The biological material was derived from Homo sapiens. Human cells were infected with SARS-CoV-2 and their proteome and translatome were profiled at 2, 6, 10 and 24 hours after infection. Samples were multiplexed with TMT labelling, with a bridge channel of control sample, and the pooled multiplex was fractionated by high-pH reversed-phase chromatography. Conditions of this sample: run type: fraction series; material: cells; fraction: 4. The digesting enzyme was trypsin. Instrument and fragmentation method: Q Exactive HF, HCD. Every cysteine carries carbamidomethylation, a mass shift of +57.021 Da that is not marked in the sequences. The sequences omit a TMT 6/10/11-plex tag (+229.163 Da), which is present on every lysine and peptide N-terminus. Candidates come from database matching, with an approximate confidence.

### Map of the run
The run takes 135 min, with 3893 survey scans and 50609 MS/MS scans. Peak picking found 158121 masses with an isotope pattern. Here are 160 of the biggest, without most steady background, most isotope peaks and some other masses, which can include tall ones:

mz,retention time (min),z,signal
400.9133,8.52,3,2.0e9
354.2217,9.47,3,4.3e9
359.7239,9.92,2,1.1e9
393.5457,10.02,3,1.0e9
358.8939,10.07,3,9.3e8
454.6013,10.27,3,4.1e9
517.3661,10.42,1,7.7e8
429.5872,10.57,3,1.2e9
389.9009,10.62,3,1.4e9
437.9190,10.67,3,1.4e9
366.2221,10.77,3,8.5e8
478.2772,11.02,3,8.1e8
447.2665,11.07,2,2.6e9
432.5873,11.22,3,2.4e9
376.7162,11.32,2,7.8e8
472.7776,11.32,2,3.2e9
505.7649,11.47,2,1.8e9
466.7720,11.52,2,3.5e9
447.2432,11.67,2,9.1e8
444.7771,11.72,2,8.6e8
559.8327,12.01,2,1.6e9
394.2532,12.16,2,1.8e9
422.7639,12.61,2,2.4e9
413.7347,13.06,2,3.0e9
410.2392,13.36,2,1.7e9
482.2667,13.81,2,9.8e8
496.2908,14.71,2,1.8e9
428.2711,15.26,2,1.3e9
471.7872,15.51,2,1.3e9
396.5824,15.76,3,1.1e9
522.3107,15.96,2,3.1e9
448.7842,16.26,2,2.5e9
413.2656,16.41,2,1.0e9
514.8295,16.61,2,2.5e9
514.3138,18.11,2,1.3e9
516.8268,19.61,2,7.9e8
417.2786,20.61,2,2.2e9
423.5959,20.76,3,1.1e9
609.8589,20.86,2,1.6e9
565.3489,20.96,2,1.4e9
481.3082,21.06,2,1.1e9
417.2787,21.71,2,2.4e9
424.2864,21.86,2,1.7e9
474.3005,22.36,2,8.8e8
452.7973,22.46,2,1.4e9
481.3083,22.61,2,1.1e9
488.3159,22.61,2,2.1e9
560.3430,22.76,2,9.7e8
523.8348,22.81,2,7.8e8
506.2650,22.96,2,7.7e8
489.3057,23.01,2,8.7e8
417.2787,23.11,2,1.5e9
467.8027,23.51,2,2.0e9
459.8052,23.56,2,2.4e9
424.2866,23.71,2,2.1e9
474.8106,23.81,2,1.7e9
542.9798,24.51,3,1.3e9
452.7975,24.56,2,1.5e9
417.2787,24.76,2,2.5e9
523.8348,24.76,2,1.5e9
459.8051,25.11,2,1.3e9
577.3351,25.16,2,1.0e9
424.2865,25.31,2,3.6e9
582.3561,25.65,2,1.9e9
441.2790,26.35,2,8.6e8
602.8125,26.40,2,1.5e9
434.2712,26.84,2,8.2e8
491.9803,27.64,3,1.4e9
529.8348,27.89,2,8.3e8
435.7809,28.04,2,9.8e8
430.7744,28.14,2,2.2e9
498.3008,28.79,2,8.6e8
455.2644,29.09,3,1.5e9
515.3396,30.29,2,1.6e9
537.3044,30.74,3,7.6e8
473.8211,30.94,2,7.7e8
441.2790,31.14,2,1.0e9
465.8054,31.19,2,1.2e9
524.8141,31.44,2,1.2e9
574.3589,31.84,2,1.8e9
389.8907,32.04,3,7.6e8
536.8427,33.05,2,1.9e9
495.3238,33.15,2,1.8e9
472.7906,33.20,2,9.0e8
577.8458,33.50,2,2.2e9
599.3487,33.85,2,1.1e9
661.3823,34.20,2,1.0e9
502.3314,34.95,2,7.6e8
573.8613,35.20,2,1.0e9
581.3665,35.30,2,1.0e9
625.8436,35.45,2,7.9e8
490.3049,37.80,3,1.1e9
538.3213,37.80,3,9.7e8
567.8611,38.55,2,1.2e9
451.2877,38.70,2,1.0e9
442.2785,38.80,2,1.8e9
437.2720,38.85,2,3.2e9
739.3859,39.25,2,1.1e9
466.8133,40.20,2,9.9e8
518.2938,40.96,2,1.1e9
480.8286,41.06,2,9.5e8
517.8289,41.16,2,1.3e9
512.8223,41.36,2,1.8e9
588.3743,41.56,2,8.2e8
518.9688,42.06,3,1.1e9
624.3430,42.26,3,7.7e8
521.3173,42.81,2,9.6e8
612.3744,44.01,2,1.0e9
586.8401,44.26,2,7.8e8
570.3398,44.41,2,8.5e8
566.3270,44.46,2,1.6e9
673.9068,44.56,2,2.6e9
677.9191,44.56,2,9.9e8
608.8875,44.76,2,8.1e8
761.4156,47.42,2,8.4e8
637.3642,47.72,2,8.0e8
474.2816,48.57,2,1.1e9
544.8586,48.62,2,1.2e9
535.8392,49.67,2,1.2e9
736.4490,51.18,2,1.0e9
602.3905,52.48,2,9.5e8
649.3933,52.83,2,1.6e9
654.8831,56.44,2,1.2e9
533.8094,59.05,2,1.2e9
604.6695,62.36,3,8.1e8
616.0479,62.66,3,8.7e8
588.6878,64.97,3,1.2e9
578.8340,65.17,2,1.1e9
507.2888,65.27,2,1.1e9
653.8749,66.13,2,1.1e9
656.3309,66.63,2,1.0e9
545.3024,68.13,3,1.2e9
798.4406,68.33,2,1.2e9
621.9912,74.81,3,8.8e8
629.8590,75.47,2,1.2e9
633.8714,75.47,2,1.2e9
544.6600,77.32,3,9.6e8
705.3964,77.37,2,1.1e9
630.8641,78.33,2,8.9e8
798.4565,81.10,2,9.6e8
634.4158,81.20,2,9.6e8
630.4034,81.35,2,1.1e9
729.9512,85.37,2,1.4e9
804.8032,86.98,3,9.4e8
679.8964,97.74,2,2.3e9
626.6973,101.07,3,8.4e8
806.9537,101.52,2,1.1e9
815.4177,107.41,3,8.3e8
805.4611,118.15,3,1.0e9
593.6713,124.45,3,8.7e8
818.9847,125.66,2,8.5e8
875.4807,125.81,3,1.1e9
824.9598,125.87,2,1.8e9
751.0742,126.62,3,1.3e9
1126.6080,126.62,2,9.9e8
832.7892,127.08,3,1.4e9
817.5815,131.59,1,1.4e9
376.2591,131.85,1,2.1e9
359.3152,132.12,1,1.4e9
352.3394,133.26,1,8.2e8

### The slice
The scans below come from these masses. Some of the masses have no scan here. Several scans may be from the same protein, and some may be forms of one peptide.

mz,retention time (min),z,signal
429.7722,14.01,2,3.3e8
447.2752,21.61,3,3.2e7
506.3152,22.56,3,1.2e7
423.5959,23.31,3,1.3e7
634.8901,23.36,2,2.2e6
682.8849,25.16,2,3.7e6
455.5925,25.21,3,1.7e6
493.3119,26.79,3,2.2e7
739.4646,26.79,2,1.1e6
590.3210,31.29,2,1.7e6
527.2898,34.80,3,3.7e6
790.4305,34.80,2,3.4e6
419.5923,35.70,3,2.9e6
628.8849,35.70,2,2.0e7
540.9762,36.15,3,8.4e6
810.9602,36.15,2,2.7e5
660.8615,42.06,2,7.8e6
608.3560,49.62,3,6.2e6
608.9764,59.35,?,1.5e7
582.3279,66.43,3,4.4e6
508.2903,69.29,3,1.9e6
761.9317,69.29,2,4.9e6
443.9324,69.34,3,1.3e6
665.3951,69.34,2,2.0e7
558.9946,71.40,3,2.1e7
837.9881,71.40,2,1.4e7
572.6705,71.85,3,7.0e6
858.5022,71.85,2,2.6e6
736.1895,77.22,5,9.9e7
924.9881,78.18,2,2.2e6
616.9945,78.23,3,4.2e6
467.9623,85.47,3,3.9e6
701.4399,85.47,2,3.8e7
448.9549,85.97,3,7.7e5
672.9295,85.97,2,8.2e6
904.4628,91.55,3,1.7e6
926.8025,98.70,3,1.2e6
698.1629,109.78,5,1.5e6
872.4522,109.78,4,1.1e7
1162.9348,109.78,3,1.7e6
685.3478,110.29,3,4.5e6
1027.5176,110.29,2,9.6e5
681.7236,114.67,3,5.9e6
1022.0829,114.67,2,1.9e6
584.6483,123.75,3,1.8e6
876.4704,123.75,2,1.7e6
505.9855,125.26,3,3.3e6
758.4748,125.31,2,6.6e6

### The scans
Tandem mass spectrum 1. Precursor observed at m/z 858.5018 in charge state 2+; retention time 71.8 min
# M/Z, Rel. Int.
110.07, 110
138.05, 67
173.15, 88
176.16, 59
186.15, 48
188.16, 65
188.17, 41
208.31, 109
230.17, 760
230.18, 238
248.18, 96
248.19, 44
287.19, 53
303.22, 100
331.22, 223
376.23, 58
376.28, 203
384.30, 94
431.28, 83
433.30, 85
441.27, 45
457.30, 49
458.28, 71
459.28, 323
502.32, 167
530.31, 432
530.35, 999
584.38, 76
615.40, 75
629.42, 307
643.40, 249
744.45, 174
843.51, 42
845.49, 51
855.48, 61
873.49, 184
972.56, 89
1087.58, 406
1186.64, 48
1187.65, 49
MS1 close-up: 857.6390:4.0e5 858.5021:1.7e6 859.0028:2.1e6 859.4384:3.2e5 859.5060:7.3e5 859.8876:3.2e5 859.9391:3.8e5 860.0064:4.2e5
Proposed peptides: {"TQALTEVDVPGK": "99%"}
Source protein: Dystonin (DST, Q03001)
Peaks accounted for: 376.28 = y1, 433.30 = y2, 530.35 = y3, 629.42 = y4, 843.51 = y6, 331.22 = b1, 459.28 = b2, 530.31 = b3, 643.40 = b4, 744.45 = b5, 873.49 = b6, 972.56 = b7, 1087.58 = b8, 1186.64 = b9, 441.27 = b2-H2O, 855.48 = b6-H2O, 303.22 = a1, 431.28 = a2, 502.32 = a3, 615.40 = a4, 845.49 = a6, 230.17 = tag ion, 1187.65 = b9 M+1

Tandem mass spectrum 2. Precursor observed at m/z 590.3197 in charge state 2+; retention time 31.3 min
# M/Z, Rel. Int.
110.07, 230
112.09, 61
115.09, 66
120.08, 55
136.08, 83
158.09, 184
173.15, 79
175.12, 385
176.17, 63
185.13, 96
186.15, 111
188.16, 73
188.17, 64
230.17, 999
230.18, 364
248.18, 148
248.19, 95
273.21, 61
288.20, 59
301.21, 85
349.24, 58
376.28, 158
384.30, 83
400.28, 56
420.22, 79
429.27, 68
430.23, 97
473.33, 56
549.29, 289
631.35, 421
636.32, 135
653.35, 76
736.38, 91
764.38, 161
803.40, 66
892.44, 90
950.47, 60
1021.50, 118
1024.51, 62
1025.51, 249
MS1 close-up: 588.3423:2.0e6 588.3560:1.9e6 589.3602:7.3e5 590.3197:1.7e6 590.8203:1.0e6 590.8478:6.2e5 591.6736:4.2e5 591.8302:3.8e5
Proposed peptides: {"FGDSQQLR": "99%"}
Source protein: Dystonin (DST, Q03001) (or a close relative)
Peaks accounted for: 175.12 = y1, 288.20 = y2, 631.35 = y5, 803.40 = y7, 549.29 = b3, 636.32 = b4, 764.38 = b5, 892.44 = b6, 158.09 = y1-NH3, 349.24 = a1, 736.38 = a5, 112.09 = immonium R-NH3, 120.08 = immonium F, 230.17 = tag ion

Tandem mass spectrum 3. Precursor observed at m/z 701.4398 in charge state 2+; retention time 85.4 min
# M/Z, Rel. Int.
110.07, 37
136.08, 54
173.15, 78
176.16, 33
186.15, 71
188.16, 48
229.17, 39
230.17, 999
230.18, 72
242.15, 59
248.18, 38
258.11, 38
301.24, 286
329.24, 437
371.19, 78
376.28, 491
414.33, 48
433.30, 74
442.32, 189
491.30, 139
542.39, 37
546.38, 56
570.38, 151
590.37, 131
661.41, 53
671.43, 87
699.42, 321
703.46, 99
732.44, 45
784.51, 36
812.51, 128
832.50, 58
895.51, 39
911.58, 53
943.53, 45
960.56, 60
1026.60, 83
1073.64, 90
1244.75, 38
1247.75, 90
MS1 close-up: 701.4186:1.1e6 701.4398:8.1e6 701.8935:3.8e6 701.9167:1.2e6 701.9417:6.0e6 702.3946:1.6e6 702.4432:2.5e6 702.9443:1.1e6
Proposed peptides: {"VIQEIVDK": "99%"}
Source protein: RNA-binding protein FXR1 (FXR1, P51114) (or a close relative)
Peaks accounted for: 376.28 = y1, 491.30 = y2, 590.37 = y3, 703.46 = y4, 832.50 = y5, 960.56 = y6, 1073.64 = y7, 329.24 = b1, 442.32 = b2, 570.38 = b3, 699.42 = b4, 812.51 = b5, 911.58 = b6, 1026.60 = b7, 943.53 = y6-NH3, 301.24 = a1, 414.33 = a2, 542.39 = a3, 671.43 = a4, 784.51 = a5, 242.15 = internal IQ, 258.11 = internal QE, 371.19 = internal IQE, 230.17 = tag ion

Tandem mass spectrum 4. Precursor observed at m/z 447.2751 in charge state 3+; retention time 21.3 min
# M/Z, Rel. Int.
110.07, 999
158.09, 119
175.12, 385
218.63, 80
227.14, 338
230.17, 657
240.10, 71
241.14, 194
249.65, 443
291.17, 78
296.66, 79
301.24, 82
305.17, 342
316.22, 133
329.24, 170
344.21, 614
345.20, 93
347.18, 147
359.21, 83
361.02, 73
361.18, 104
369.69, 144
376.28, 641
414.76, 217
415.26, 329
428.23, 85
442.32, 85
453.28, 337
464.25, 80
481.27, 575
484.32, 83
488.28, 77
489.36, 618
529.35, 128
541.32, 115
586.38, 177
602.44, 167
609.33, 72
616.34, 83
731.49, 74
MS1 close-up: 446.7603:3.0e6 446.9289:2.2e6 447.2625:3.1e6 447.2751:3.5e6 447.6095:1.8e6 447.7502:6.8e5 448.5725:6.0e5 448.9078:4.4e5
Proposed peptides: {"NHQEILK": "99%"}
Source protein: RING finger protein 214 (RNF214, Q8ND24) (or a close relative)
Peaks accounted for: 376.28 = y1, 489.36 = y2, 602.44 = y3, 731.49 = y4, 344.21 = b1, 481.27 = b2, 241.14 = b2++, 609.33 = b3, 305.17 = b3++, 369.69 = b4++, 464.25 = b2-NH3, 296.66 = b3-NH3++, 361.18 = b4-NH3++, 316.22 = a1, 453.28 = a2, 110.07 = immonium H, 230.17 = tag ion
Looks chimeric with: VISGHQEALR, 3+, precursor 446.93. Ions: 175.12 = y1, 442.32 = b2, 488.28 = y4, 529.35 = b3, 586.38 = b4, 616.34 = y5

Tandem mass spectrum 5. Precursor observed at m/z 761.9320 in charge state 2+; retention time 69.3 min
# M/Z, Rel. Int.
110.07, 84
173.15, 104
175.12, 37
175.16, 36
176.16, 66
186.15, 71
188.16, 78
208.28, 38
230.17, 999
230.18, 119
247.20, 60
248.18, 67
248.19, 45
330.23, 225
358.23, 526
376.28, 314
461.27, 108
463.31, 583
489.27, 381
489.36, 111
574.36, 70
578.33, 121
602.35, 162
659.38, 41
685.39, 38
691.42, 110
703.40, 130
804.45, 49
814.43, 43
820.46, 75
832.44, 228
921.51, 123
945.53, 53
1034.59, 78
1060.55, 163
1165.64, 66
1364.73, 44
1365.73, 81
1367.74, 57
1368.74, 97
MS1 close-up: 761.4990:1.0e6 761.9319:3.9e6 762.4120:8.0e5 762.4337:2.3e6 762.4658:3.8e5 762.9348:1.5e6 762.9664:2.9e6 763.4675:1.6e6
Proposed peptides: {"QMLTEIDSK": "99%"}
Source protein: Dystonin (DST, Q03001)
Peaks accounted for: 376.28 = y1, 463.31 = y2, 578.33 = y3, 691.42 = y4, 820.46 = y5, 921.51 = y6, 1034.59 = y7, 1165.64 = y8, 358.23 = b1, 489.27 = b2, 602.35 = b3, 703.40 = b4, 832.44 = b5, 945.53 = b6, 1060.55 = b7, 685.39 = b4-H2O, 814.43 = b5-H2O, 330.23 = a1, 461.27 = a2, 574.36 = a3, 804.45 = a5, 230.17 = tag ion

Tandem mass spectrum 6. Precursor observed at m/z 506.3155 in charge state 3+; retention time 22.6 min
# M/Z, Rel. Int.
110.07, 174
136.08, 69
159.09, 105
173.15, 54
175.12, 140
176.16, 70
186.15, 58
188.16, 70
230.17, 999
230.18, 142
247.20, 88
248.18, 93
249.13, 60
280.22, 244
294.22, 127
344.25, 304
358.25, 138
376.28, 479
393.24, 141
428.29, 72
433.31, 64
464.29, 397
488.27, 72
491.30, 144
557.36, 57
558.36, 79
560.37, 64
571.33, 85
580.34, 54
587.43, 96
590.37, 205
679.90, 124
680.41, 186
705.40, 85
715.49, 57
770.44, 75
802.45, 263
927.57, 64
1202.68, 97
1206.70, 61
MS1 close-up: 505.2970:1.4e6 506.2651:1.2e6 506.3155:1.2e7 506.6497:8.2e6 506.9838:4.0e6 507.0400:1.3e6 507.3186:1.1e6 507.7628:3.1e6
Proposed peptides: {"KQPDVDK": "99%"}
Source protein: Dystonin (DST, Q03001)
Peaks accounted for: 376.28 = y1, 491.30 = y2, 590.37 = y3, 705.40 = y4, 802.45 = y5, 587.43 = b1, 294.22 = b1++, 715.49 = b2, 358.25 = b2++, 927.57 = b4, 464.29 = b4++, 571.33 = b6++, 230.17 = tag ion

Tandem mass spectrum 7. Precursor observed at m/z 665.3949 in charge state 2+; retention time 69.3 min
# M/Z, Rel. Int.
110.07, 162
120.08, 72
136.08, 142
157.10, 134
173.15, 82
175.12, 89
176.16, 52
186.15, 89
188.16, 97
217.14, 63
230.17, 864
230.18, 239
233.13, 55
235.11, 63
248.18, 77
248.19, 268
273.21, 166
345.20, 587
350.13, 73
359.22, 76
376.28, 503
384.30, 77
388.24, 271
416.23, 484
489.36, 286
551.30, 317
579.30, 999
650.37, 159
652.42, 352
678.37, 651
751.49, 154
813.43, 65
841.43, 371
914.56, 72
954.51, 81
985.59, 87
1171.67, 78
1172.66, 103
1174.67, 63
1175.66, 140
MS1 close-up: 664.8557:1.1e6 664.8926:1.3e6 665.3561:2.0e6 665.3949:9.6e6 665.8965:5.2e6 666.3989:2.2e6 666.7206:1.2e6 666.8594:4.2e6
Proposed peptides: {"DAYVYLK": "99%"}
Source protein: MICOS complex subunit MIC27 (APOOL, Q6UXV4)
Peaks accounted for: 376.28 = y1, 489.36 = y2, 652.42 = y3, 751.49 = y4, 914.56 = y5, 985.59 = y6, 345.20 = b1, 416.23 = b2, 579.30 = b3, 678.37 = b4, 841.43 = b5, 954.51 = b6, 388.24 = a2, 551.30 = a3, 650.37 = a4, 813.43 = a5, 235.11 = internal AY, 136.08 = immonium Y, 230.17 = tag ion

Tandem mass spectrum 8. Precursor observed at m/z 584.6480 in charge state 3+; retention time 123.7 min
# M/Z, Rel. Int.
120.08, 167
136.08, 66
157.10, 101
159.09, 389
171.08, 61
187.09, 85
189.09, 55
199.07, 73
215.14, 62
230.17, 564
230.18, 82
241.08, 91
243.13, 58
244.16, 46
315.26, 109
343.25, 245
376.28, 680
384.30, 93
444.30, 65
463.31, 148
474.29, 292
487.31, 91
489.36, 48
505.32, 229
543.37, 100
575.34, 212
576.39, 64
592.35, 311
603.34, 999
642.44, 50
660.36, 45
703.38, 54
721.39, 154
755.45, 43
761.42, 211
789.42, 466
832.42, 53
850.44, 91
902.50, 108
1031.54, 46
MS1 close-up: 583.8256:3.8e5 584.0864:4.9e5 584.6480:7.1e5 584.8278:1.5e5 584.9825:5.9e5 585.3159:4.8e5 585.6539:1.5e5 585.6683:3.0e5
Proposed peptides: {"LMEWLEESEK": "99%"}
Source protein: Dystonin (DST, Q03001)
Peaks accounted for: 376.28 = y1, 505.32 = y2, 592.35 = y3, 721.39 = y4, 850.44 = y5, 343.25 = b1, 474.29 = b2, 603.34 = b3, 789.42 = b4, 902.50 = b5, 1031.54 = b6, 487.31 = y2-H2O, 244.16 = y2-H2O++, 703.38 = y4-H2O, 832.42 = y5-H2O, 315.26 = a1, 575.34 = a3, 761.42 = a4, 215.14 = internal LE-CO, 243.13 = internal LE, 159.09 = immonium W, 230.17 = tag ion

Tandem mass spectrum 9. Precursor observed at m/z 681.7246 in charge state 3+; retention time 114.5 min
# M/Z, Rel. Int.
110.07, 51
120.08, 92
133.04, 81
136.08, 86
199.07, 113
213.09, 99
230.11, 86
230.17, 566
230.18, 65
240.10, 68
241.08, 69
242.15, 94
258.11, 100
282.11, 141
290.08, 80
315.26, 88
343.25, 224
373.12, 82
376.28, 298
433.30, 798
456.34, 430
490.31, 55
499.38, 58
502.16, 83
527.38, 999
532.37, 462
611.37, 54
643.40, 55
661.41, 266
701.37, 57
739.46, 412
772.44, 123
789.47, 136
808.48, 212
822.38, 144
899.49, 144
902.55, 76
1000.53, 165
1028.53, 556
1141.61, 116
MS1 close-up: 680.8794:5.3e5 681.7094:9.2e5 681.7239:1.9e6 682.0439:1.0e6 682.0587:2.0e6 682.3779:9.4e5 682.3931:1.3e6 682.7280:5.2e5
Proposed peptides: {"LLAPDCEIIQEVGK": "99%"}
Source protein: Exosome complex component RRP40 (EXOSC3, Q9NQT5)
Peaks accounted for: 376.28 = y1, 433.30 = y2, 532.37 = y3, 661.41 = y4, 789.47 = y5, 902.55 = y6, 343.25 = b1, 456.34 = b2, 527.38 = b3, 739.46 = b5, 899.49 = b6, 1028.53 = b7, 1141.61 = b8, 643.40 = y4-H2O, 772.44 = y5-NH3, 701.37 = y10-H2O++, 315.26 = a1, 499.38 = a3, 1000.53 = a7, 213.09 = internal PD, 230.11 = internal QE-CO, 240.10 = internal QE-H2O, 242.15 = internal IQ, 258.11 = internal QE, 290.08 = internal CE, 373.12 = internal PDC, 502.16 = internal PDCE, 133.04 = immonium C(cam), 230.17 = tag ion

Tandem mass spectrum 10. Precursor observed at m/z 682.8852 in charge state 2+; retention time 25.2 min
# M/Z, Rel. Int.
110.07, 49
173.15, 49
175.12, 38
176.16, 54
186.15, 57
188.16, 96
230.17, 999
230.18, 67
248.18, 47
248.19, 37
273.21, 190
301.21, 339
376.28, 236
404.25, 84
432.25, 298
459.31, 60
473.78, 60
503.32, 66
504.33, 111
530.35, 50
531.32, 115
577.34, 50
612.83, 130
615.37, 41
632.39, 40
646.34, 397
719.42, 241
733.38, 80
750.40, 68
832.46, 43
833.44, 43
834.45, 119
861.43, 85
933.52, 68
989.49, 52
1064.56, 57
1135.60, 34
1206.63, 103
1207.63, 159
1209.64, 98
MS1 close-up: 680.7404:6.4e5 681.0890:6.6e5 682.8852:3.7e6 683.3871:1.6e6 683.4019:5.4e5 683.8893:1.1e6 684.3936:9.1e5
Proposed peptides: {"AMVDSQQK": "99%"}
Source protein: Dystonin (DST, Q03001)
Peaks accounted for: 376.28 = y1, 504.33 = y2, 632.39 = y3, 719.42 = y4, 834.45 = y5, 933.52 = y6, 1064.56 = y7, 301.21 = b1, 432.25 = b2, 531.32 = b3, 646.34 = b4, 733.38 = b5, 861.43 = b6, 989.49 = b7, 615.37 = y3-NH3, 273.21 = a1, 404.25 = a2, 503.32 = a3, 833.44 = a6, 230.17 = tag ion

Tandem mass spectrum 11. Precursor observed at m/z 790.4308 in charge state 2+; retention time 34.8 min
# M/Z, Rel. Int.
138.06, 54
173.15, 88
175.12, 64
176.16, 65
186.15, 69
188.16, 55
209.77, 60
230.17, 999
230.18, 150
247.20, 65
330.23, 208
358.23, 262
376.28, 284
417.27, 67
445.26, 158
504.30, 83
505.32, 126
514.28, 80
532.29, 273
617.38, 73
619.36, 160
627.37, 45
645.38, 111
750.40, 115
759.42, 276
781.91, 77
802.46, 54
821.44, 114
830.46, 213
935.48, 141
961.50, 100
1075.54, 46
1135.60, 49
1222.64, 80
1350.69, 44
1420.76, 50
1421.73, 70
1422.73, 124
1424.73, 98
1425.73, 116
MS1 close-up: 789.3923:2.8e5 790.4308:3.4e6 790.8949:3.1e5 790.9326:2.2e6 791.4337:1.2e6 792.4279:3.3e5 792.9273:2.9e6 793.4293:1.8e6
Proposed peptides: {"QSSINAMNEK": "99%"}
Source protein: Dystonin (DST, Q03001)
Peaks accounted for: 376.28 = y1, 505.32 = y2, 619.36 = y3, 750.40 = y4, 821.44 = y5, 935.48 = y6, 1135.60 = y8, 1222.64 = y9, 358.23 = b1, 445.26 = b2, 532.29 = b3, 645.38 = b4, 759.42 = b5, 830.46 = b6, 961.50 = b7, 1075.54 = b8, 514.28 = b3-H2O, 627.37 = b4-H2O, 330.23 = a1, 417.27 = a2, 504.30 = a3, 617.38 = a4, 802.46 = a6, 781.91 = prec-NH3++, 230.17 = tag ion

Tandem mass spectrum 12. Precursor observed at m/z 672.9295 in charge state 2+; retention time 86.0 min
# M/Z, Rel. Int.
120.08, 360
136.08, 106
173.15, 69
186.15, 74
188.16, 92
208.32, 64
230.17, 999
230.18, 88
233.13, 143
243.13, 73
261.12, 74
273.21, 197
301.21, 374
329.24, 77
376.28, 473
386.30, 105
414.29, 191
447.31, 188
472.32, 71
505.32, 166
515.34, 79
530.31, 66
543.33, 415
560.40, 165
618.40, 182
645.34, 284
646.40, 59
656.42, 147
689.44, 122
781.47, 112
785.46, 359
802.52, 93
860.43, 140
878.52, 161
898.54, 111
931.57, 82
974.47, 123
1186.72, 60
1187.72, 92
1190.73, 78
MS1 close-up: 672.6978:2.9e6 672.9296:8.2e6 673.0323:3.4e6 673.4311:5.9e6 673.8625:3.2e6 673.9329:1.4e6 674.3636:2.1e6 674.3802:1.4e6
Proposed peptides: {"AIEIELAK": "99%"}
Source protein: Dystonin (DST, Q03001)
Peaks accounted for: 376.28 = y1, 447.31 = y2, 560.40 = y3, 689.44 = y4, 802.52 = y5, 931.57 = y6, 301.21 = b1, 414.29 = b2, 543.33 = b3, 656.42 = b4, 785.46 = b5, 898.54 = b6, 273.21 = a1, 386.30 = a2, 515.34 = a3, 243.13 = internal IE, 230.17 = tag ion

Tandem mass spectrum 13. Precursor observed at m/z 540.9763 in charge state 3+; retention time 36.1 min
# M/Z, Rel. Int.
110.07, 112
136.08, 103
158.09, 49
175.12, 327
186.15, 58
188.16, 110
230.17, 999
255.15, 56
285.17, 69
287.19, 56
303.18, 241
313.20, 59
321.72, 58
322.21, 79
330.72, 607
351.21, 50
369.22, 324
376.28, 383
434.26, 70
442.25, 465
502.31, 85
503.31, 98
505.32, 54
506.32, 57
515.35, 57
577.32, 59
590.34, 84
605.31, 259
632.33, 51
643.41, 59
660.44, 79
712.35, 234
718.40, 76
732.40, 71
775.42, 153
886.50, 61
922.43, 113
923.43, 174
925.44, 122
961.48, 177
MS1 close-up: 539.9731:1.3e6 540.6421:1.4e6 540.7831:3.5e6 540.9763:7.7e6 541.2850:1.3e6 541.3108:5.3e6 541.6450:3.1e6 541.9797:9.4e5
Proposed peptides: {"PDYLGADQRK": "99%"}
Source protein: 26S proteasome regulatory subunit 7 (PSMC2, P35998)
Peaks accounted for: 376.28 = y1, 660.44 = y3, 330.72 = y3++, 590.34 = y8++, 442.25 = b2, 605.31 = b3, 718.40 = b4, 775.42 = b5, 961.48 = b7, 515.35 = y2-NH3, 643.41 = y3-NH3, 322.21 = y3-NH3++, 886.50 = y6-NH3, 577.32 = a3, 285.17 = internal QR, 136.08 = immonium Y, 230.17 = tag ion

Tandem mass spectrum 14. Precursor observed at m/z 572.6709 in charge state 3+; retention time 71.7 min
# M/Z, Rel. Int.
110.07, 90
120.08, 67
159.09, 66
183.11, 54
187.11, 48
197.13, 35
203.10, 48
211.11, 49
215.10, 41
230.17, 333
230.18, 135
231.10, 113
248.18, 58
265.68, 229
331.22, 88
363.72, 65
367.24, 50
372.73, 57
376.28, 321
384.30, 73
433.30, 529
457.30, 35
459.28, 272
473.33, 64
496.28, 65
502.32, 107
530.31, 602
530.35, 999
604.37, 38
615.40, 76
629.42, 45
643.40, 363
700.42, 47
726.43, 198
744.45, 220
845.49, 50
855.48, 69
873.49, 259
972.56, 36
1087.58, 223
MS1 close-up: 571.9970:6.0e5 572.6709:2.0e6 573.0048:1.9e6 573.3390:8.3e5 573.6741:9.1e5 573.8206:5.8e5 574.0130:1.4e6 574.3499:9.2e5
Same neutral mass as scan 1, in a different charge state and at about the same time. Shared peaks include that scan's b5, b6, b7, b8, y1, y2, y3 and y4.
Proposed peptides: {"TQALTEVDVPGK": "99%"}
Source protein: Dystonin (DST, Q03001)
Peaks accounted for: 376.28 = y1, 433.30 = y2, 530.35 = y3, 265.68 = y3++, 629.42 = y4, 372.73 = y5++, 331.22 = b1, 459.28 = b2, 530.31 = b3, 643.40 = b4, 744.45 = b5, 873.49 = b6, 972.56 = b7, 1087.58 = b8, 363.72 = y5-H2O++, 726.43 = b5-H2O, 855.48 = b6-H2O, 502.32 = a3, 615.40 = a4, 845.49 = a6, 187.11 = internal VD-CO, 197.13 = internal VP, 203.10 = internal TE-CO, 215.10 = internal VD, 231.10 = internal TE, 230.17 = tag ion

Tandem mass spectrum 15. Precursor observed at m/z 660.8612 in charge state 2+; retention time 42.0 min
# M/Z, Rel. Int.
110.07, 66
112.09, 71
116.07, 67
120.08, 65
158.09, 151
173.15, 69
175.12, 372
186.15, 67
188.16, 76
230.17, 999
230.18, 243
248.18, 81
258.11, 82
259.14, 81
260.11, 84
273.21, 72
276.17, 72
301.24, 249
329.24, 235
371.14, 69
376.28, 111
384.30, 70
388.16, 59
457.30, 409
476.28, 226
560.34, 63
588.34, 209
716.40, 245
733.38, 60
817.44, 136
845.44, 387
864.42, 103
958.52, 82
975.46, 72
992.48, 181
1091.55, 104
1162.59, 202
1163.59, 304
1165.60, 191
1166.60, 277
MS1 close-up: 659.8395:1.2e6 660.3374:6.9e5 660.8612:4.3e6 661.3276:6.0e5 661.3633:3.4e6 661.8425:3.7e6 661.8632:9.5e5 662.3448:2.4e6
Proposed peptides: {"VQMQELSTR": "99%"}
Source protein: Dystonin (DST, Q03001)
Peaks accounted for: 175.12 = y1, 276.17 = y2, 476.28 = y4, 733.38 = y6, 864.42 = y7, 992.48 = y8, 329.24 = b1, 457.30 = b2, 588.34 = b3, 716.40 = b4, 845.44 = b5, 958.52 = b6, 158.09 = y1-NH3, 259.14 = y2-NH3, 975.46 = y8-NH3, 301.24 = a1, 560.34 = a3, 817.44 = a5, 258.11 = internal QE, 260.11 = internal QM, 388.16 = internal QMQ, 112.09 = immonium R-NH3, 230.17 = tag ion

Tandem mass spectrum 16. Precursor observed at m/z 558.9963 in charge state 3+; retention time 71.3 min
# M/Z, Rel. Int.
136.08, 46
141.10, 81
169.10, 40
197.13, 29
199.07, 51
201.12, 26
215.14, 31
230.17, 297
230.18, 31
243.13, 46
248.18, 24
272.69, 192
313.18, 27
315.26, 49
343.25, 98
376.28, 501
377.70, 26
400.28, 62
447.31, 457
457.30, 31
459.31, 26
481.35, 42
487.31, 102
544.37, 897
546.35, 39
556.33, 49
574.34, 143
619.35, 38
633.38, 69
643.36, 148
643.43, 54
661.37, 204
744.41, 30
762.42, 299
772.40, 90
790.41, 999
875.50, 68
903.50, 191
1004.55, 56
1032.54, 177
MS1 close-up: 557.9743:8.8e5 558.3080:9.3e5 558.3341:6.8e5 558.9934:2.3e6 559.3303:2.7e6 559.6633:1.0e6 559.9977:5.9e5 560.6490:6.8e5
Proposed peptides: {"LGSSSEIEVPAK": "99%"}
Source protein: MICOS complex subunit MIC27 (APOOL, Q6UXV4)
Peaks accounted for: 376.28 = y1, 447.31 = y2, 544.37 = y3, 272.69 = y3++, 643.43 = y4, 343.25 = b1, 400.28 = b2, 487.31 = b3, 574.34 = b4, 661.37 = b5, 790.41 = b6, 903.50 = b7, 1032.54 = b8, 556.33 = b4-H2O, 643.36 = b5-H2O, 772.40 = b6-H2O, 315.26 = a1, 459.31 = a3, 546.35 = a4, 633.38 = a5, 762.42 = a6, 875.50 = a7, 1004.55 = a8, 141.10 = internal PA-CO, 169.10 = internal PA, 197.13 = internal VP, 215.14 = internal EI-CO, 243.13 = internal EI, 230.17 = tag ion

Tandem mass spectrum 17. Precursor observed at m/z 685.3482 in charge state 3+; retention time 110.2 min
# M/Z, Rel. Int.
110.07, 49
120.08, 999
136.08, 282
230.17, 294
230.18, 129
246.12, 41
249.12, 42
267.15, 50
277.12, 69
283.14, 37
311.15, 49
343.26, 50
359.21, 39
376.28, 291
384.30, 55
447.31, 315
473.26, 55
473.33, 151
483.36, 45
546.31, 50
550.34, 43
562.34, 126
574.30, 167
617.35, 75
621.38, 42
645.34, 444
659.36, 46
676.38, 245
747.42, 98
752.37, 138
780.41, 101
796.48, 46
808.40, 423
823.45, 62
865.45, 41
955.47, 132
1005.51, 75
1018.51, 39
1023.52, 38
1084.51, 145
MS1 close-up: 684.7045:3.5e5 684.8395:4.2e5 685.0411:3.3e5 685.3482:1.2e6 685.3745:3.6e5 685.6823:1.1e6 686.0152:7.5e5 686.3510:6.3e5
Proposed peptides: {"ENTAYFEFFNDAK": "99%"}
Source protein: Dystonin (DST, Q03001)
Peaks accounted for: 376.28 = y1, 447.31 = y2, 562.34 = y3, 676.38 = y4, 823.45 = y5, 359.21 = b1, 473.26 = b2, 574.30 = b3, 645.34 = b4, 808.40 = b5, 955.47 = b6, 1084.51 = b7, 659.36 = y4-NH3, 546.31 = a3, 617.35 = a4, 780.41 = a5, 249.12 = internal FE-CO, 277.12 = internal FE, 120.08 = immonium F, 136.08 = immonium Y, 230.17 = tag ion

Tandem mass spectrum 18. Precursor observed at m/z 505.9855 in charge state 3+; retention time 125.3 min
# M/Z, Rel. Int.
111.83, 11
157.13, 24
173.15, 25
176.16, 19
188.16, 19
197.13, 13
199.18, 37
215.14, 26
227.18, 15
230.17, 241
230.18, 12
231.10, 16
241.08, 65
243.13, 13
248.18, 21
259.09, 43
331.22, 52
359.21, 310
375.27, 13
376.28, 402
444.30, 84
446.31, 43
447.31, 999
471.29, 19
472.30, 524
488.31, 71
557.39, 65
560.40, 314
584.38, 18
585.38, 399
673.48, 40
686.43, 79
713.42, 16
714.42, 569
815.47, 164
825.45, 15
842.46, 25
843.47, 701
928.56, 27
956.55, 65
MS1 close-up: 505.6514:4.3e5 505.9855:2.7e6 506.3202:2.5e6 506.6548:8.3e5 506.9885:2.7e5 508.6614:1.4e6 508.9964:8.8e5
Proposed peptides: {"ELIEELIAK": "99%"}
Source protein: Nucleolar protein 14 (NOP14, P78316)
Peaks accounted for: 376.28 = y1, 447.31 = y2, 560.40 = y3, 673.48 = y4, 359.21 = b1, 472.30 = b2, 585.38 = b3, 714.42 = b4, 843.47 = b5, 956.55 = b6, 825.45 = b5-H2O, 331.22 = a1, 444.30 = a2, 557.39 = a3, 686.43 = a4, 815.47 = a5, 928.56 = a6, 199.18 = internal LI-CO, 215.14 = internal IE-CO, 227.18 = internal LI, 231.10 = internal EE-CO, 241.08 = internal EE-H2O, 243.13 = internal IE, 259.09 = internal EE, 230.17 = tag ion

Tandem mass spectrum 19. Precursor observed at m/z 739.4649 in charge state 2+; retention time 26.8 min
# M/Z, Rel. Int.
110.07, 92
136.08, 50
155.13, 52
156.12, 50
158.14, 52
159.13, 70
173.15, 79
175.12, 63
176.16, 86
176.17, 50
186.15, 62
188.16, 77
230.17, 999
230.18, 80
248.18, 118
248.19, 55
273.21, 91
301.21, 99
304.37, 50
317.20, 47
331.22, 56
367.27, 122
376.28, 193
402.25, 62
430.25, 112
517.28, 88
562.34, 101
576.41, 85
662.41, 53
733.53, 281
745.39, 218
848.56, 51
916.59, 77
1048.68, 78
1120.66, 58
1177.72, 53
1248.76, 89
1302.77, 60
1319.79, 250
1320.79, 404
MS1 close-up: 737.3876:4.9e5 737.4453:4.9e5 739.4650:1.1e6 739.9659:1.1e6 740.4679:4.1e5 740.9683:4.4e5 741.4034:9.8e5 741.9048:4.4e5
Proposed peptides: {"AESIDKK": "99%"}
Source protein: Charged multivesicular body protein 5 (CHMP5, Q9NZZ3)
Peaks accounted for: 376.28 = y1, 733.53 = y2, 848.56 = y3, 1048.68 = y5, 1177.72 = y6, 301.21 = b1, 430.25 = b2, 517.28 = b3, 745.39 = b5, 273.21 = a1, 402.25 = a2, 230.17 = tag ion

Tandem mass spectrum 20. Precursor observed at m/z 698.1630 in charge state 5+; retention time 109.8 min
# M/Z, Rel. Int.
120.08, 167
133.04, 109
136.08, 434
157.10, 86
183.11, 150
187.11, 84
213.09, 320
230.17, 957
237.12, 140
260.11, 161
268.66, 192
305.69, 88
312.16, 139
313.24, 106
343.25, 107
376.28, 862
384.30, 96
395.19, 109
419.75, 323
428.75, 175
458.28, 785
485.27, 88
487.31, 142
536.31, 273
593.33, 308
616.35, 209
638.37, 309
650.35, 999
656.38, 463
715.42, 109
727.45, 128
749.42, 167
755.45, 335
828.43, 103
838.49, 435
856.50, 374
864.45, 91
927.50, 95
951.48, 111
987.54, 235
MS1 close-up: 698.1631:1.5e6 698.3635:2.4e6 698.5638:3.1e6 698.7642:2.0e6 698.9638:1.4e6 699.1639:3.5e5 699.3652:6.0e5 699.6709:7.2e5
Proposed peptides: {"IDPTVTMMQVEEKPDVTYSDVGGCK": "99%"}
Source protein: 26S proteasome regulatory subunit 7 (PSMC2, P35998)
Peaks accounted for: 376.28 = y1, 536.31 = y2, 268.66 = y2++, 593.33 = y3, 650.35 = y4, 749.42 = y5, 864.45 = y6, 951.48 = y7, 343.25 = b1, 458.28 = b2, 656.38 = b4, 755.45 = b5, 856.50 = b6, 987.54 = b7, 638.37 = b4-H2O, 838.49 = b6-H2O, 727.45 = a5, 157.10 = internal VG, 213.09 = internal DP, 260.11 = internal MQ, 312.16 = internal PDV, 487.31 = internal EK, 616.35 = internal EEK, 715.42 = internal VEEK, 133.04 = immonium C(cam), 136.08 = immonium Y, 230.17 = tag ion

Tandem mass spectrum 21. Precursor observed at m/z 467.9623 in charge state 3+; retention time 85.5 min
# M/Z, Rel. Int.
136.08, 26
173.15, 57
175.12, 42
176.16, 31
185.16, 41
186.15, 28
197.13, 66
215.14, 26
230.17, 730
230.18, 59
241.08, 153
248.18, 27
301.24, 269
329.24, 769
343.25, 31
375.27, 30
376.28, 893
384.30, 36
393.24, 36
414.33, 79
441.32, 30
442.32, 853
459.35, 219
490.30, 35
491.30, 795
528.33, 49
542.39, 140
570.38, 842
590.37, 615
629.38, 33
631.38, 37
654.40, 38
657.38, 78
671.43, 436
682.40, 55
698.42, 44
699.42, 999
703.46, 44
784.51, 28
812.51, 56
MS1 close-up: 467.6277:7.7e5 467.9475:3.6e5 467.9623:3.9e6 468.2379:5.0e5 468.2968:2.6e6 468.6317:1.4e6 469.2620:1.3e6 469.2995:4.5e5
The same neutral mass as scan 3, in a different charge state and at about the same time. The peaks in common include scan 3's b2, b3, b4, b5, y1, y2, y3 and y4.
Proposed peptides: {"VIQEIVDK": "99%"}
Source protein: RNA-binding protein FXR1 (FXR1, P51114) (or a close relative)
Peaks accounted for: 376.28 = y1, 491.30 = y2, 590.37 = y3, 703.46 = y4, 329.24 = b1, 442.32 = b2, 570.38 = b3, 699.42 = b4, 812.51 = b5, 682.40 = b4-NH3, 301.24 = a1, 414.33 = a2, 542.39 = a3, 671.43 = a4, 784.51 = a5, 230.17 = tag ion

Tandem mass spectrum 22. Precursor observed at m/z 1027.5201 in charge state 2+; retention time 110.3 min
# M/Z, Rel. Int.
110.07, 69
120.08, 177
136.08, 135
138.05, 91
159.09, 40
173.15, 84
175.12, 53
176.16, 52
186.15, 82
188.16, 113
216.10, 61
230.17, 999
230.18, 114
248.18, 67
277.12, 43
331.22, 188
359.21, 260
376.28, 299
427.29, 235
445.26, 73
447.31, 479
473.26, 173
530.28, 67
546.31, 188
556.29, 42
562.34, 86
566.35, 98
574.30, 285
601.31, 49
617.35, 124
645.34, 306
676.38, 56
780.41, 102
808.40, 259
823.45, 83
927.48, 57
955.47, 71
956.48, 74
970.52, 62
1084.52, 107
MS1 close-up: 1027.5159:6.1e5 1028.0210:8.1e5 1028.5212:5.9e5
Same neutral mass as scan 17, in a different charge state and at about the same time. The peaks in common include scan 17's b5, b6, b7, y1, y2, y3, y4 and y5.
Proposed peptides: {"ENTAYFEFFNDAK": "99%"}
Source protein: Dystonin (DST, Q03001)
Peaks accounted for: 376.28 = y1, 447.31 = y2, 562.34 = y3, 676.38 = y4, 823.45 = y5, 970.52 = y6, 359.21 = b1, 473.26 = b2, 574.30 = b3, 645.34 = b4, 808.40 = b5, 955.47 = b6, 1084.52 = b7, 556.29 = b3-H2O, 331.22 = a1, 445.26 = a2, 546.31 = a3, 617.35 = a4, 780.41 = a5, 927.48 = a6, 216.10 = internal NT, 277.12 = internal FE, 120.08 = immonium F, 136.08 = immonium Y, 230.17 = tag ion, 956.48 = b6 M+1

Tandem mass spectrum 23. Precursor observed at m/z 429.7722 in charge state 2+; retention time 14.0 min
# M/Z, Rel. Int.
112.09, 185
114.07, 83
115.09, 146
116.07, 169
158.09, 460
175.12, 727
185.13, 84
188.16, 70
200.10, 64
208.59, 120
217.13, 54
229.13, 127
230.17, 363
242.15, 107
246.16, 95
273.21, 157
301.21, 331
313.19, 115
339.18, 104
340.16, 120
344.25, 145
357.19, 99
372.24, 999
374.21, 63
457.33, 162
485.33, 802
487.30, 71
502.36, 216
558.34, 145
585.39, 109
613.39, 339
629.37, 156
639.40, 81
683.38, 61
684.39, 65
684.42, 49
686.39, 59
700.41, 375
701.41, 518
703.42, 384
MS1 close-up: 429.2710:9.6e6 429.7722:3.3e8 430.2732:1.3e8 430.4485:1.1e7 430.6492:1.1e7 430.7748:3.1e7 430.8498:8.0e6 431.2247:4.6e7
Proposed peptides: {"AAAAVAR": "75%"}
Source protein: NADH dehydrogenase [ubiquinone] iron-sulfur protein 3, mitochondrial (NDUFS3, O75489) (or a close relative), if the peptide is right
Peaks accounted for: 175.12 = y1, 246.16 = y2, 487.30 = y5, 558.34 = y6, 301.21 = b1, 372.24 = b2, 613.39 = b5, 684.42 = b6, 158.09 = y1-NH3, 229.13 = y2-NH3, 273.21 = a1, 344.25 = a2, 585.39 = a5, 242.15 = internal AAV, 313.19 = internal AAAV, 112.09 = immonium R-NH3, 230.17 = tag ion

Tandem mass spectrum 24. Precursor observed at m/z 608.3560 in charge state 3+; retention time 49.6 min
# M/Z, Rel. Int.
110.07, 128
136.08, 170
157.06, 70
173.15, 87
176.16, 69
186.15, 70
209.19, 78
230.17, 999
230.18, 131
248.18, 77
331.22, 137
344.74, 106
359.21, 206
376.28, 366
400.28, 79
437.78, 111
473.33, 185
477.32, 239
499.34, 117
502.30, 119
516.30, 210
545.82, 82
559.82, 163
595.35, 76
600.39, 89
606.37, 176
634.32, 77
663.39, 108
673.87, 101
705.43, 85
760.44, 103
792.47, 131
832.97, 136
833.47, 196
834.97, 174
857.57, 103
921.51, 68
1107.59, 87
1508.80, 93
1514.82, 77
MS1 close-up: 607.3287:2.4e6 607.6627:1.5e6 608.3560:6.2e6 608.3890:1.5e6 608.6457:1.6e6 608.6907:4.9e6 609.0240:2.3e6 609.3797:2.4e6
Proposed peptides: {"EKWESVETK": "99%"}
Source protein: Dystonin (DST, Q03001)
Peaks accounted for: 376.28 = y1, 477.32 = y2, 606.37 = y3, 705.43 = y4, 792.47 = y5, 921.51 = y6, 1107.59 = y7, 359.21 = b1, 516.30 = b4++, 559.82 = b5++, 673.87 = b7++, 331.22 = a1, 230.17 = tag ion

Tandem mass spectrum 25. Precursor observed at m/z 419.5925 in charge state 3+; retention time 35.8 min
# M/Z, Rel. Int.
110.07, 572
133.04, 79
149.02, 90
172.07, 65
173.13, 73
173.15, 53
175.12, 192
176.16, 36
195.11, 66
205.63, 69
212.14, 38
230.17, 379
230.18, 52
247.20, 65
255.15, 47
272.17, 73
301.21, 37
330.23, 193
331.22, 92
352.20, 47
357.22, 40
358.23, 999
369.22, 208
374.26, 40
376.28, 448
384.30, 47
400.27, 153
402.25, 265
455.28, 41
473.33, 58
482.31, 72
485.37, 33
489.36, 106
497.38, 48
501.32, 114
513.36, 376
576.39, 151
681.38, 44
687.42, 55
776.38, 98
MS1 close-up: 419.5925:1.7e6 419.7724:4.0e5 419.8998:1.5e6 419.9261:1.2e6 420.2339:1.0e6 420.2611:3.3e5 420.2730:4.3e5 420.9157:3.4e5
Proposed peptides: {"QPPESLK": "99%"}
Source protein: NADH dehydrogenase [ubiquinone] iron-sulfur protein 3, mitochondrial (NDUFS3, O75489)
Peaks accounted for: 376.28 = y1, 489.36 = y2, 576.39 = y3, 358.23 = b1, 455.28 = b2, 681.38 = b4, 687.42 = y4-H2O, 330.23 = a1, 230.17 = tag ion
Looks chimeric with: TAVCDIPPR, 3+, precursor 419.90. Ions: 175.12 = y1, 272.17 = y2, 369.22 = y3, 402.25 = b2, 482.31 = y4, 501.32 = b3, 776.38 = b5

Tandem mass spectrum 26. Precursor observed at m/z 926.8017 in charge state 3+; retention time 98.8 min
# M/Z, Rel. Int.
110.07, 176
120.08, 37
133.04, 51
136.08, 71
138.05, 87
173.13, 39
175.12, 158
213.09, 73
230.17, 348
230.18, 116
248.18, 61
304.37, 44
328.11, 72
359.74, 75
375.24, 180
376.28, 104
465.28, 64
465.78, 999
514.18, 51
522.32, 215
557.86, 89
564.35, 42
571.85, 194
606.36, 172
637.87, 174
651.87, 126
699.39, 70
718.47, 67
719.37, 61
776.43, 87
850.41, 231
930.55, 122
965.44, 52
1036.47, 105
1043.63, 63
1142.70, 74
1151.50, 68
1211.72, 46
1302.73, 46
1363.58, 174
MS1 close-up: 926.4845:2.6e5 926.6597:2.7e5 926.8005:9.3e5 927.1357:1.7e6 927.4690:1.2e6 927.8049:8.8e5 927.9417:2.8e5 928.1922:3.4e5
Proposed peptides: {"MKPDIVCIPDDADMGTADSLR": "99%"}
Source protein: Translation initiation factor eIF2B subunit gamma (EIF2B3, Q9NR50)
Peaks accounted for: 175.12 = y1, 375.24 = y3, 719.37 = y7, 850.41 = y8, 965.44 = y9, 1036.47 = y10, 1151.50 = y11, 1363.58 = y13, 718.47 = b2, 359.74 = b2++, 930.55 = b4, 465.78 = b4++, 1043.63 = b5, 522.32 = b5++, 1142.70 = b6, 571.85 = b6++, 1302.73 = b7, 651.87 = b7++, 213.09 = internal PD, 328.11 = internal PDD, 514.18 = internal PDDAD, 133.04 = immonium C(cam), 230.17 = tag ion

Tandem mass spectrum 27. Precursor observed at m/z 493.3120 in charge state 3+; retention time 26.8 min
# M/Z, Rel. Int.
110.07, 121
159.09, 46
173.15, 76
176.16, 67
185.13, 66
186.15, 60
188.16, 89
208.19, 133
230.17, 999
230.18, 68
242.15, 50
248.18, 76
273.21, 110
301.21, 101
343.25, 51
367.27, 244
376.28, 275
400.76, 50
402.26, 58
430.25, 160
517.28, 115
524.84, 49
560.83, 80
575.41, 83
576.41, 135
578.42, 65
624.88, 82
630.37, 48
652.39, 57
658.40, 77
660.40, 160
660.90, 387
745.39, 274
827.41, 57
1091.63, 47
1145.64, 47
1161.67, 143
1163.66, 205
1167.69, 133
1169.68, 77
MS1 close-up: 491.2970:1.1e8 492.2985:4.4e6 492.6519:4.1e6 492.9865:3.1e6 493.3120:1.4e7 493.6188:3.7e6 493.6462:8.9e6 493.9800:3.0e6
Same neutral mass as scan 19, in a different charge state and at about the same time. Shared peaks include scan 19's b1, b2, b3, b5 and y1.
Proposed peptides: {"AESIDKK": "99%"}
Source protein: Charged multivesicular body protein 5 (CHMP5, Q9NZZ3)
Peaks accounted for: 376.28 = y1, 367.27 = y2++, 524.84 = y5++, 301.21 = b1, 430.25 = b2, 517.28 = b3, 630.37 = b4, 745.39 = b5, 273.21 = a1, 402.26 = a2, 230.17 = tag ion

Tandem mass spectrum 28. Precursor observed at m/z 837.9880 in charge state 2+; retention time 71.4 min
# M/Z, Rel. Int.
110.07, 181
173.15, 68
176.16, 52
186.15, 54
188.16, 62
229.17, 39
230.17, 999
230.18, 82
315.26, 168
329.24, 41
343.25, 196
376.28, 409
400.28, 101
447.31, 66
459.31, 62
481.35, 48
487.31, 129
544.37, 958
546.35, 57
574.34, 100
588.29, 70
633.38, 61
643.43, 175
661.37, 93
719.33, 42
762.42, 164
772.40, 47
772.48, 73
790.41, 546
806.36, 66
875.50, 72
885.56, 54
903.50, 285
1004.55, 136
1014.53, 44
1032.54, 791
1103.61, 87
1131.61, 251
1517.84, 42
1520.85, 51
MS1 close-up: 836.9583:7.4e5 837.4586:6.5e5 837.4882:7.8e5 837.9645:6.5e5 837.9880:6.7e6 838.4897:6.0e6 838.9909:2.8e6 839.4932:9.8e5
Same neutral mass as scan 16, at another charge and at about the same time. The peaks in common include that scan's b5, b6, b7, b8, y1, y2, y3 and y4.
Proposed peptides: {"LGSSSEIEVPAK": "99%"}
Source protein: MICOS complex subunit MIC27 (APOOL, Q6UXV4)
Peaks accounted for: 376.28 = y1, 447.31 = y2, 544.37 = y3, 643.43 = y4, 772.48 = y5, 885.56 = y6, 343.25 = b1, 400.28 = b2, 487.31 = b3, 574.34 = b4, 661.37 = b5, 790.41 = b6, 903.50 = b7, 1032.54 = b8, 1131.61 = b9, 772.40 = b6-H2O, 1014.53 = b8-H2O, 315.26 = a1, 459.31 = a3, 546.35 = a4, 633.38 = a5, 762.42 = a6, 875.50 = a7, 1004.55 = a8, 1103.61 = a9, 230.17 = tag ion

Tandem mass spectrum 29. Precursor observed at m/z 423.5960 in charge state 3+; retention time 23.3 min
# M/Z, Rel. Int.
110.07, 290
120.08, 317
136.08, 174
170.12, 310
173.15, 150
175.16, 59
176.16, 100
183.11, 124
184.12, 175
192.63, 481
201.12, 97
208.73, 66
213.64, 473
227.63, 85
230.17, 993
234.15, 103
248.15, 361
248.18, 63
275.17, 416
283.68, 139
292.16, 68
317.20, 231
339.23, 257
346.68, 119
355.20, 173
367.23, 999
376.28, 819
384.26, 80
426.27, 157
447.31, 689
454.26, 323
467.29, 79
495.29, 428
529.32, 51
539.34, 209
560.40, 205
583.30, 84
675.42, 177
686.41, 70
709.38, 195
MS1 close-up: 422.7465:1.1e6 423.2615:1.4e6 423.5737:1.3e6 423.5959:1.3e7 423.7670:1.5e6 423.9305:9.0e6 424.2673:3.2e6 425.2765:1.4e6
Proposed peptides: {"HQVDLAK": "99%"}
Source protein: Dystonin (DST, Q03001)
Peaks accounted for: 376.28 = y1, 447.31 = y2, 560.40 = y3, 675.42 = y4, 367.23 = b1, 184.12 = b1++, 495.29 = b2, 248.15 = b2++, 709.38 = b4, 355.20 = b4++, 346.68 = b4-NH3++, 339.23 = a1, 467.29 = a2, 110.07 = immonium H, 230.17 = tag ion

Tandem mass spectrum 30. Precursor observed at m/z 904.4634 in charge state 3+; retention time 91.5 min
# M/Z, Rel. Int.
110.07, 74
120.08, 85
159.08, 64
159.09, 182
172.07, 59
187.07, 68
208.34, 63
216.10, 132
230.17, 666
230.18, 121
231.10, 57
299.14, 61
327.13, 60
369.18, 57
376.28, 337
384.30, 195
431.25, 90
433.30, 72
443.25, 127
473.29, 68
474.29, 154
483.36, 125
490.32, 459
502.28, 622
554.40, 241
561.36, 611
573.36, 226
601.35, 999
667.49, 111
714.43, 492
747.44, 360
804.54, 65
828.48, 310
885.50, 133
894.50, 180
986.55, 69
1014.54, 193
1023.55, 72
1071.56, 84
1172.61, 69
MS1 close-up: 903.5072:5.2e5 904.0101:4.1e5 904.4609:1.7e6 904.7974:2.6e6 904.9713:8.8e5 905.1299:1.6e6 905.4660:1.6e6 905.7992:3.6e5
Proposed peptides: {"SGGAVLNGEGTATNTEEFWANK": "99%"}
Source protein: Dystonin (DST, Q03001)
Peaks accounted for: 376.28 = y1, 490.32 = y2, 561.36 = y3, 747.44 = y4, 894.50 = y5, 1023.55 = y6, 431.25 = b3, 502.28 = b4, 601.35 = b5, 714.43 = b6, 828.48 = b7, 885.50 = b8, 1014.54 = b9, 1071.56 = b10, 1172.61 = b11, 473.29 = y2-NH3, 474.29 = a4, 573.36 = a5, 986.55 = a9, 159.08 = internal GT, 172.07 = internal NG, 187.07 = internal GE, 216.10 = internal TN, 231.10 = internal TE, 120.08 = immonium F, 159.09 = immonium W, 230.17 = tag ion

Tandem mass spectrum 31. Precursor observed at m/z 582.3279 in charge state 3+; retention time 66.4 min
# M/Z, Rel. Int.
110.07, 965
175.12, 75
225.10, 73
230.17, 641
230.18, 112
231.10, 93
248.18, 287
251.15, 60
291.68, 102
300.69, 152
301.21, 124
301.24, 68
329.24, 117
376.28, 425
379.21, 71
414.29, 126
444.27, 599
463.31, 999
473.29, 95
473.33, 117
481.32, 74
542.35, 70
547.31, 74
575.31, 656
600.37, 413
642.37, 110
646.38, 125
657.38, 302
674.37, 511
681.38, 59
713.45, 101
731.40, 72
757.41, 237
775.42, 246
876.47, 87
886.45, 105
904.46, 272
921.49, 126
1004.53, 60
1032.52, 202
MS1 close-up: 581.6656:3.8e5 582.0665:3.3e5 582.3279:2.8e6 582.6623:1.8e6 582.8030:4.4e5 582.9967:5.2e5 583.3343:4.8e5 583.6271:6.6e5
Proposed peptides: {"VDMVTEQLHSK": "99%"}
Source protein: Dystonin (DST, Q03001)
Peaks accounted for: 376.28 = y1, 463.31 = y2, 600.37 = y3, 300.69 = y3++, 713.45 = y4, 329.24 = b1, 444.27 = b2, 575.31 = b3, 674.37 = b4, 775.42 = b5, 904.46 = b6, 1032.52 = b7, 291.68 = y3-H2O++, 757.41 = b5-H2O, 886.45 = b6-H2O, 301.24 = a1, 547.31 = a3, 646.38 = a4, 876.47 = a6, 1004.53 = a7, 225.10 = internal HS, 231.10 = internal TE, 251.15 = internal LH, 379.21 = internal QLH, 110.07 = immonium H, 230.17 = tag ion

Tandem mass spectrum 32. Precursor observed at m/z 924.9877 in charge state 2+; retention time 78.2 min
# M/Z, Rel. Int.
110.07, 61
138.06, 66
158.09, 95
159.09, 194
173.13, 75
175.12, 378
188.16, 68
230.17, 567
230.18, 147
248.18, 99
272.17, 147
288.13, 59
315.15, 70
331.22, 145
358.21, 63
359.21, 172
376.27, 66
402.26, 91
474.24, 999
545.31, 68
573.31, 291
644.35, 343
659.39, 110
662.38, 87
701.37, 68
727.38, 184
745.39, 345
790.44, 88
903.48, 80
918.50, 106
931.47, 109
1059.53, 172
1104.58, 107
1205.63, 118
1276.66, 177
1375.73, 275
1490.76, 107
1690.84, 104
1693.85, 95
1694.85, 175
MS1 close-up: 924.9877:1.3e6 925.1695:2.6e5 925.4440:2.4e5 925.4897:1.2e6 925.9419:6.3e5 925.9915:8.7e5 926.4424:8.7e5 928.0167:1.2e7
Proposed peptides: {"EDVATWQQSSLSLR": "99%"}
Source protein: Nucleolar protein 14 (NOP14, P78316)
Peaks accounted for: 175.12 = y1, 662.38 = y6, 790.44 = y7, 918.50 = y8, 1104.58 = y9, 1205.63 = y10, 1276.66 = y11, 1375.73 = y12, 1490.76 = y13, 359.21 = b1, 474.24 = b2, 573.31 = b3, 644.35 = b4, 745.39 = b5, 931.47 = b6, 1059.53 = b7, 158.09 = y1-NH3, 358.21 = y3-NH3, 727.38 = b5-H2O, 331.22 = a1, 545.31 = a3, 903.48 = a6, 288.13 = internal TW, 315.15 = internal WQ, 159.09 = immonium W, 230.17 = tag ion

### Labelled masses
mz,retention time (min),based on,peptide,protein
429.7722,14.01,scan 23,AAAAVAR (uncertain),"NDUFS3 (or a close relative), if the peptide is right"
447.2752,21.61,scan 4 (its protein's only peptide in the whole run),NHQEILK,RNF214 (or a close relative) (rests on one peptide)
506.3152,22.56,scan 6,KQPDVDK,DST
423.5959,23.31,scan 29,HQVDLAK,DST
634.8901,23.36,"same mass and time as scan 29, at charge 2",HQVDLAK,DST
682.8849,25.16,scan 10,AMVDSQQK,DST
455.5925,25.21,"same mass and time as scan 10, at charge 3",AMVDSQQK,DST
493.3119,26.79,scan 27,AESIDKK,CHMP5
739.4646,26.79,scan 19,AESIDKK,CHMP5
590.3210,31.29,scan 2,FGDSQQLR,DST (or a close relative)
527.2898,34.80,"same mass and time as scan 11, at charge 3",QSSINAMNEK,DST
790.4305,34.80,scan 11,QSSINAMNEK,DST
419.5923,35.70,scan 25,QPPESLK,NDUFS3
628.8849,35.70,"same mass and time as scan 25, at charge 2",QPPESLK,NDUFS3
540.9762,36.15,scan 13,PDYLGADQRK,PSMC2
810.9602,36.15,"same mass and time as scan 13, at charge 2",PDYLGADQRK,PSMC2
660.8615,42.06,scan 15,VQMQELSTR,DST
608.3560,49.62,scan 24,EKWESVETK,DST
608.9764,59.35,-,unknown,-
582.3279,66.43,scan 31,VDMVTEQLHSK,DST
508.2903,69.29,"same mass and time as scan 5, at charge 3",QMLTEIDSK,DST
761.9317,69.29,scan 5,QMLTEIDSK,DST
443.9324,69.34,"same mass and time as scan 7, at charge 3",DAYVYLK,APOOL
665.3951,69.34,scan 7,DAYVYLK,APOOL
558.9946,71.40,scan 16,LGSSSEIEVPAK,APOOL
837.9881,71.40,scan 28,LGSSSEIEVPAK,APOOL
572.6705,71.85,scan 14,TQALTEVDVPGK,DST
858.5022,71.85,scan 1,TQALTEVDVPGK,DST
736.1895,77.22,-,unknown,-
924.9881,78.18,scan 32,EDVATWQQSSLSLR,NOP14
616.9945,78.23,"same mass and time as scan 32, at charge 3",EDVATWQQSSLSLR,NOP14
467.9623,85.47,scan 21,VIQEIVDK,FXR1 (or a close relative)
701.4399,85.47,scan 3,VIQEIVDK,FXR1 (or a close relative)
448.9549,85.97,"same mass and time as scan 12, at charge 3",AIEIELAK,DST
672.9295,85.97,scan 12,AIEIELAK,DST
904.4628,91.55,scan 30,SGGAVLNGEGTATNTEEFWANK,DST
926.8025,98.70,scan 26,MKPDIVCIPDDADMGTADSLR,EIF2B3
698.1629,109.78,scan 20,IDPTVTMMQVEEKPDVTYSDVGGCK,PSMC2
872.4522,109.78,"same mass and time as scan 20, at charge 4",IDPTVTMMQVEEKPDVTYSDVGGCK,PSMC2
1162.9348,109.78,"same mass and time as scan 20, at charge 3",IDPTVTMMQVEEKPDVTYSDVGGCK,PSMC2
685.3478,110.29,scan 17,ENTAYFEFFNDAK,DST
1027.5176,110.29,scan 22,ENTAYFEFFNDAK,DST
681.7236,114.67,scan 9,LLAPDCEIIQEVGK,EXOSC3
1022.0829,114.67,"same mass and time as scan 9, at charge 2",LLAPDCEIIQEVGK,EXOSC3
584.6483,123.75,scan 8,LMEWLEESEK,DST
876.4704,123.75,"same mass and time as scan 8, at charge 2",LMEWLEESEK,DST
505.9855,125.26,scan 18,ELIEELIAK,NOP14
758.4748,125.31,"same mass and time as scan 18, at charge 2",ELIEELIAK,NOP14

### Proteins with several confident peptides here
- Scans 1, 2, 5, 6, 8, 10, 11, 12, 14, 15, 17, 22, 24, 29, 30 and 31: 14 peptides of Dystonin (DST, Q03001). These scans cover residues 803-815, 1374-1381, 4211-4220, 4286-4297, 4457-4478, 4597-4605, 5043-5053, 5116-5122, 6412-6419, 6574-6582, 6716-6725, 6894-6902, 7086-7092 and 7313-7320 of its 7570 residues. 1 of the peptides could also come from a close relative.
- Scans 7, 16 and 28: 2 peptides of MICOS complex subunit MIC27 (APOOL, Q6UXV4). These scans cover residues 99-105 and 201-212 of its 268 residues.
- Scans 13 and 20: 2 peptides of 26S proteasome regulatory subunit 7 (PSMC2, P35998). These scans cover residues 2-11 and 157-181 of its 433 residues.
- Scans 18 and 32: 2 peptides of Nucleolar protein 14 (NOP14, P78316). These scans cover residues 191-199 and 654-667 of its 857 residues.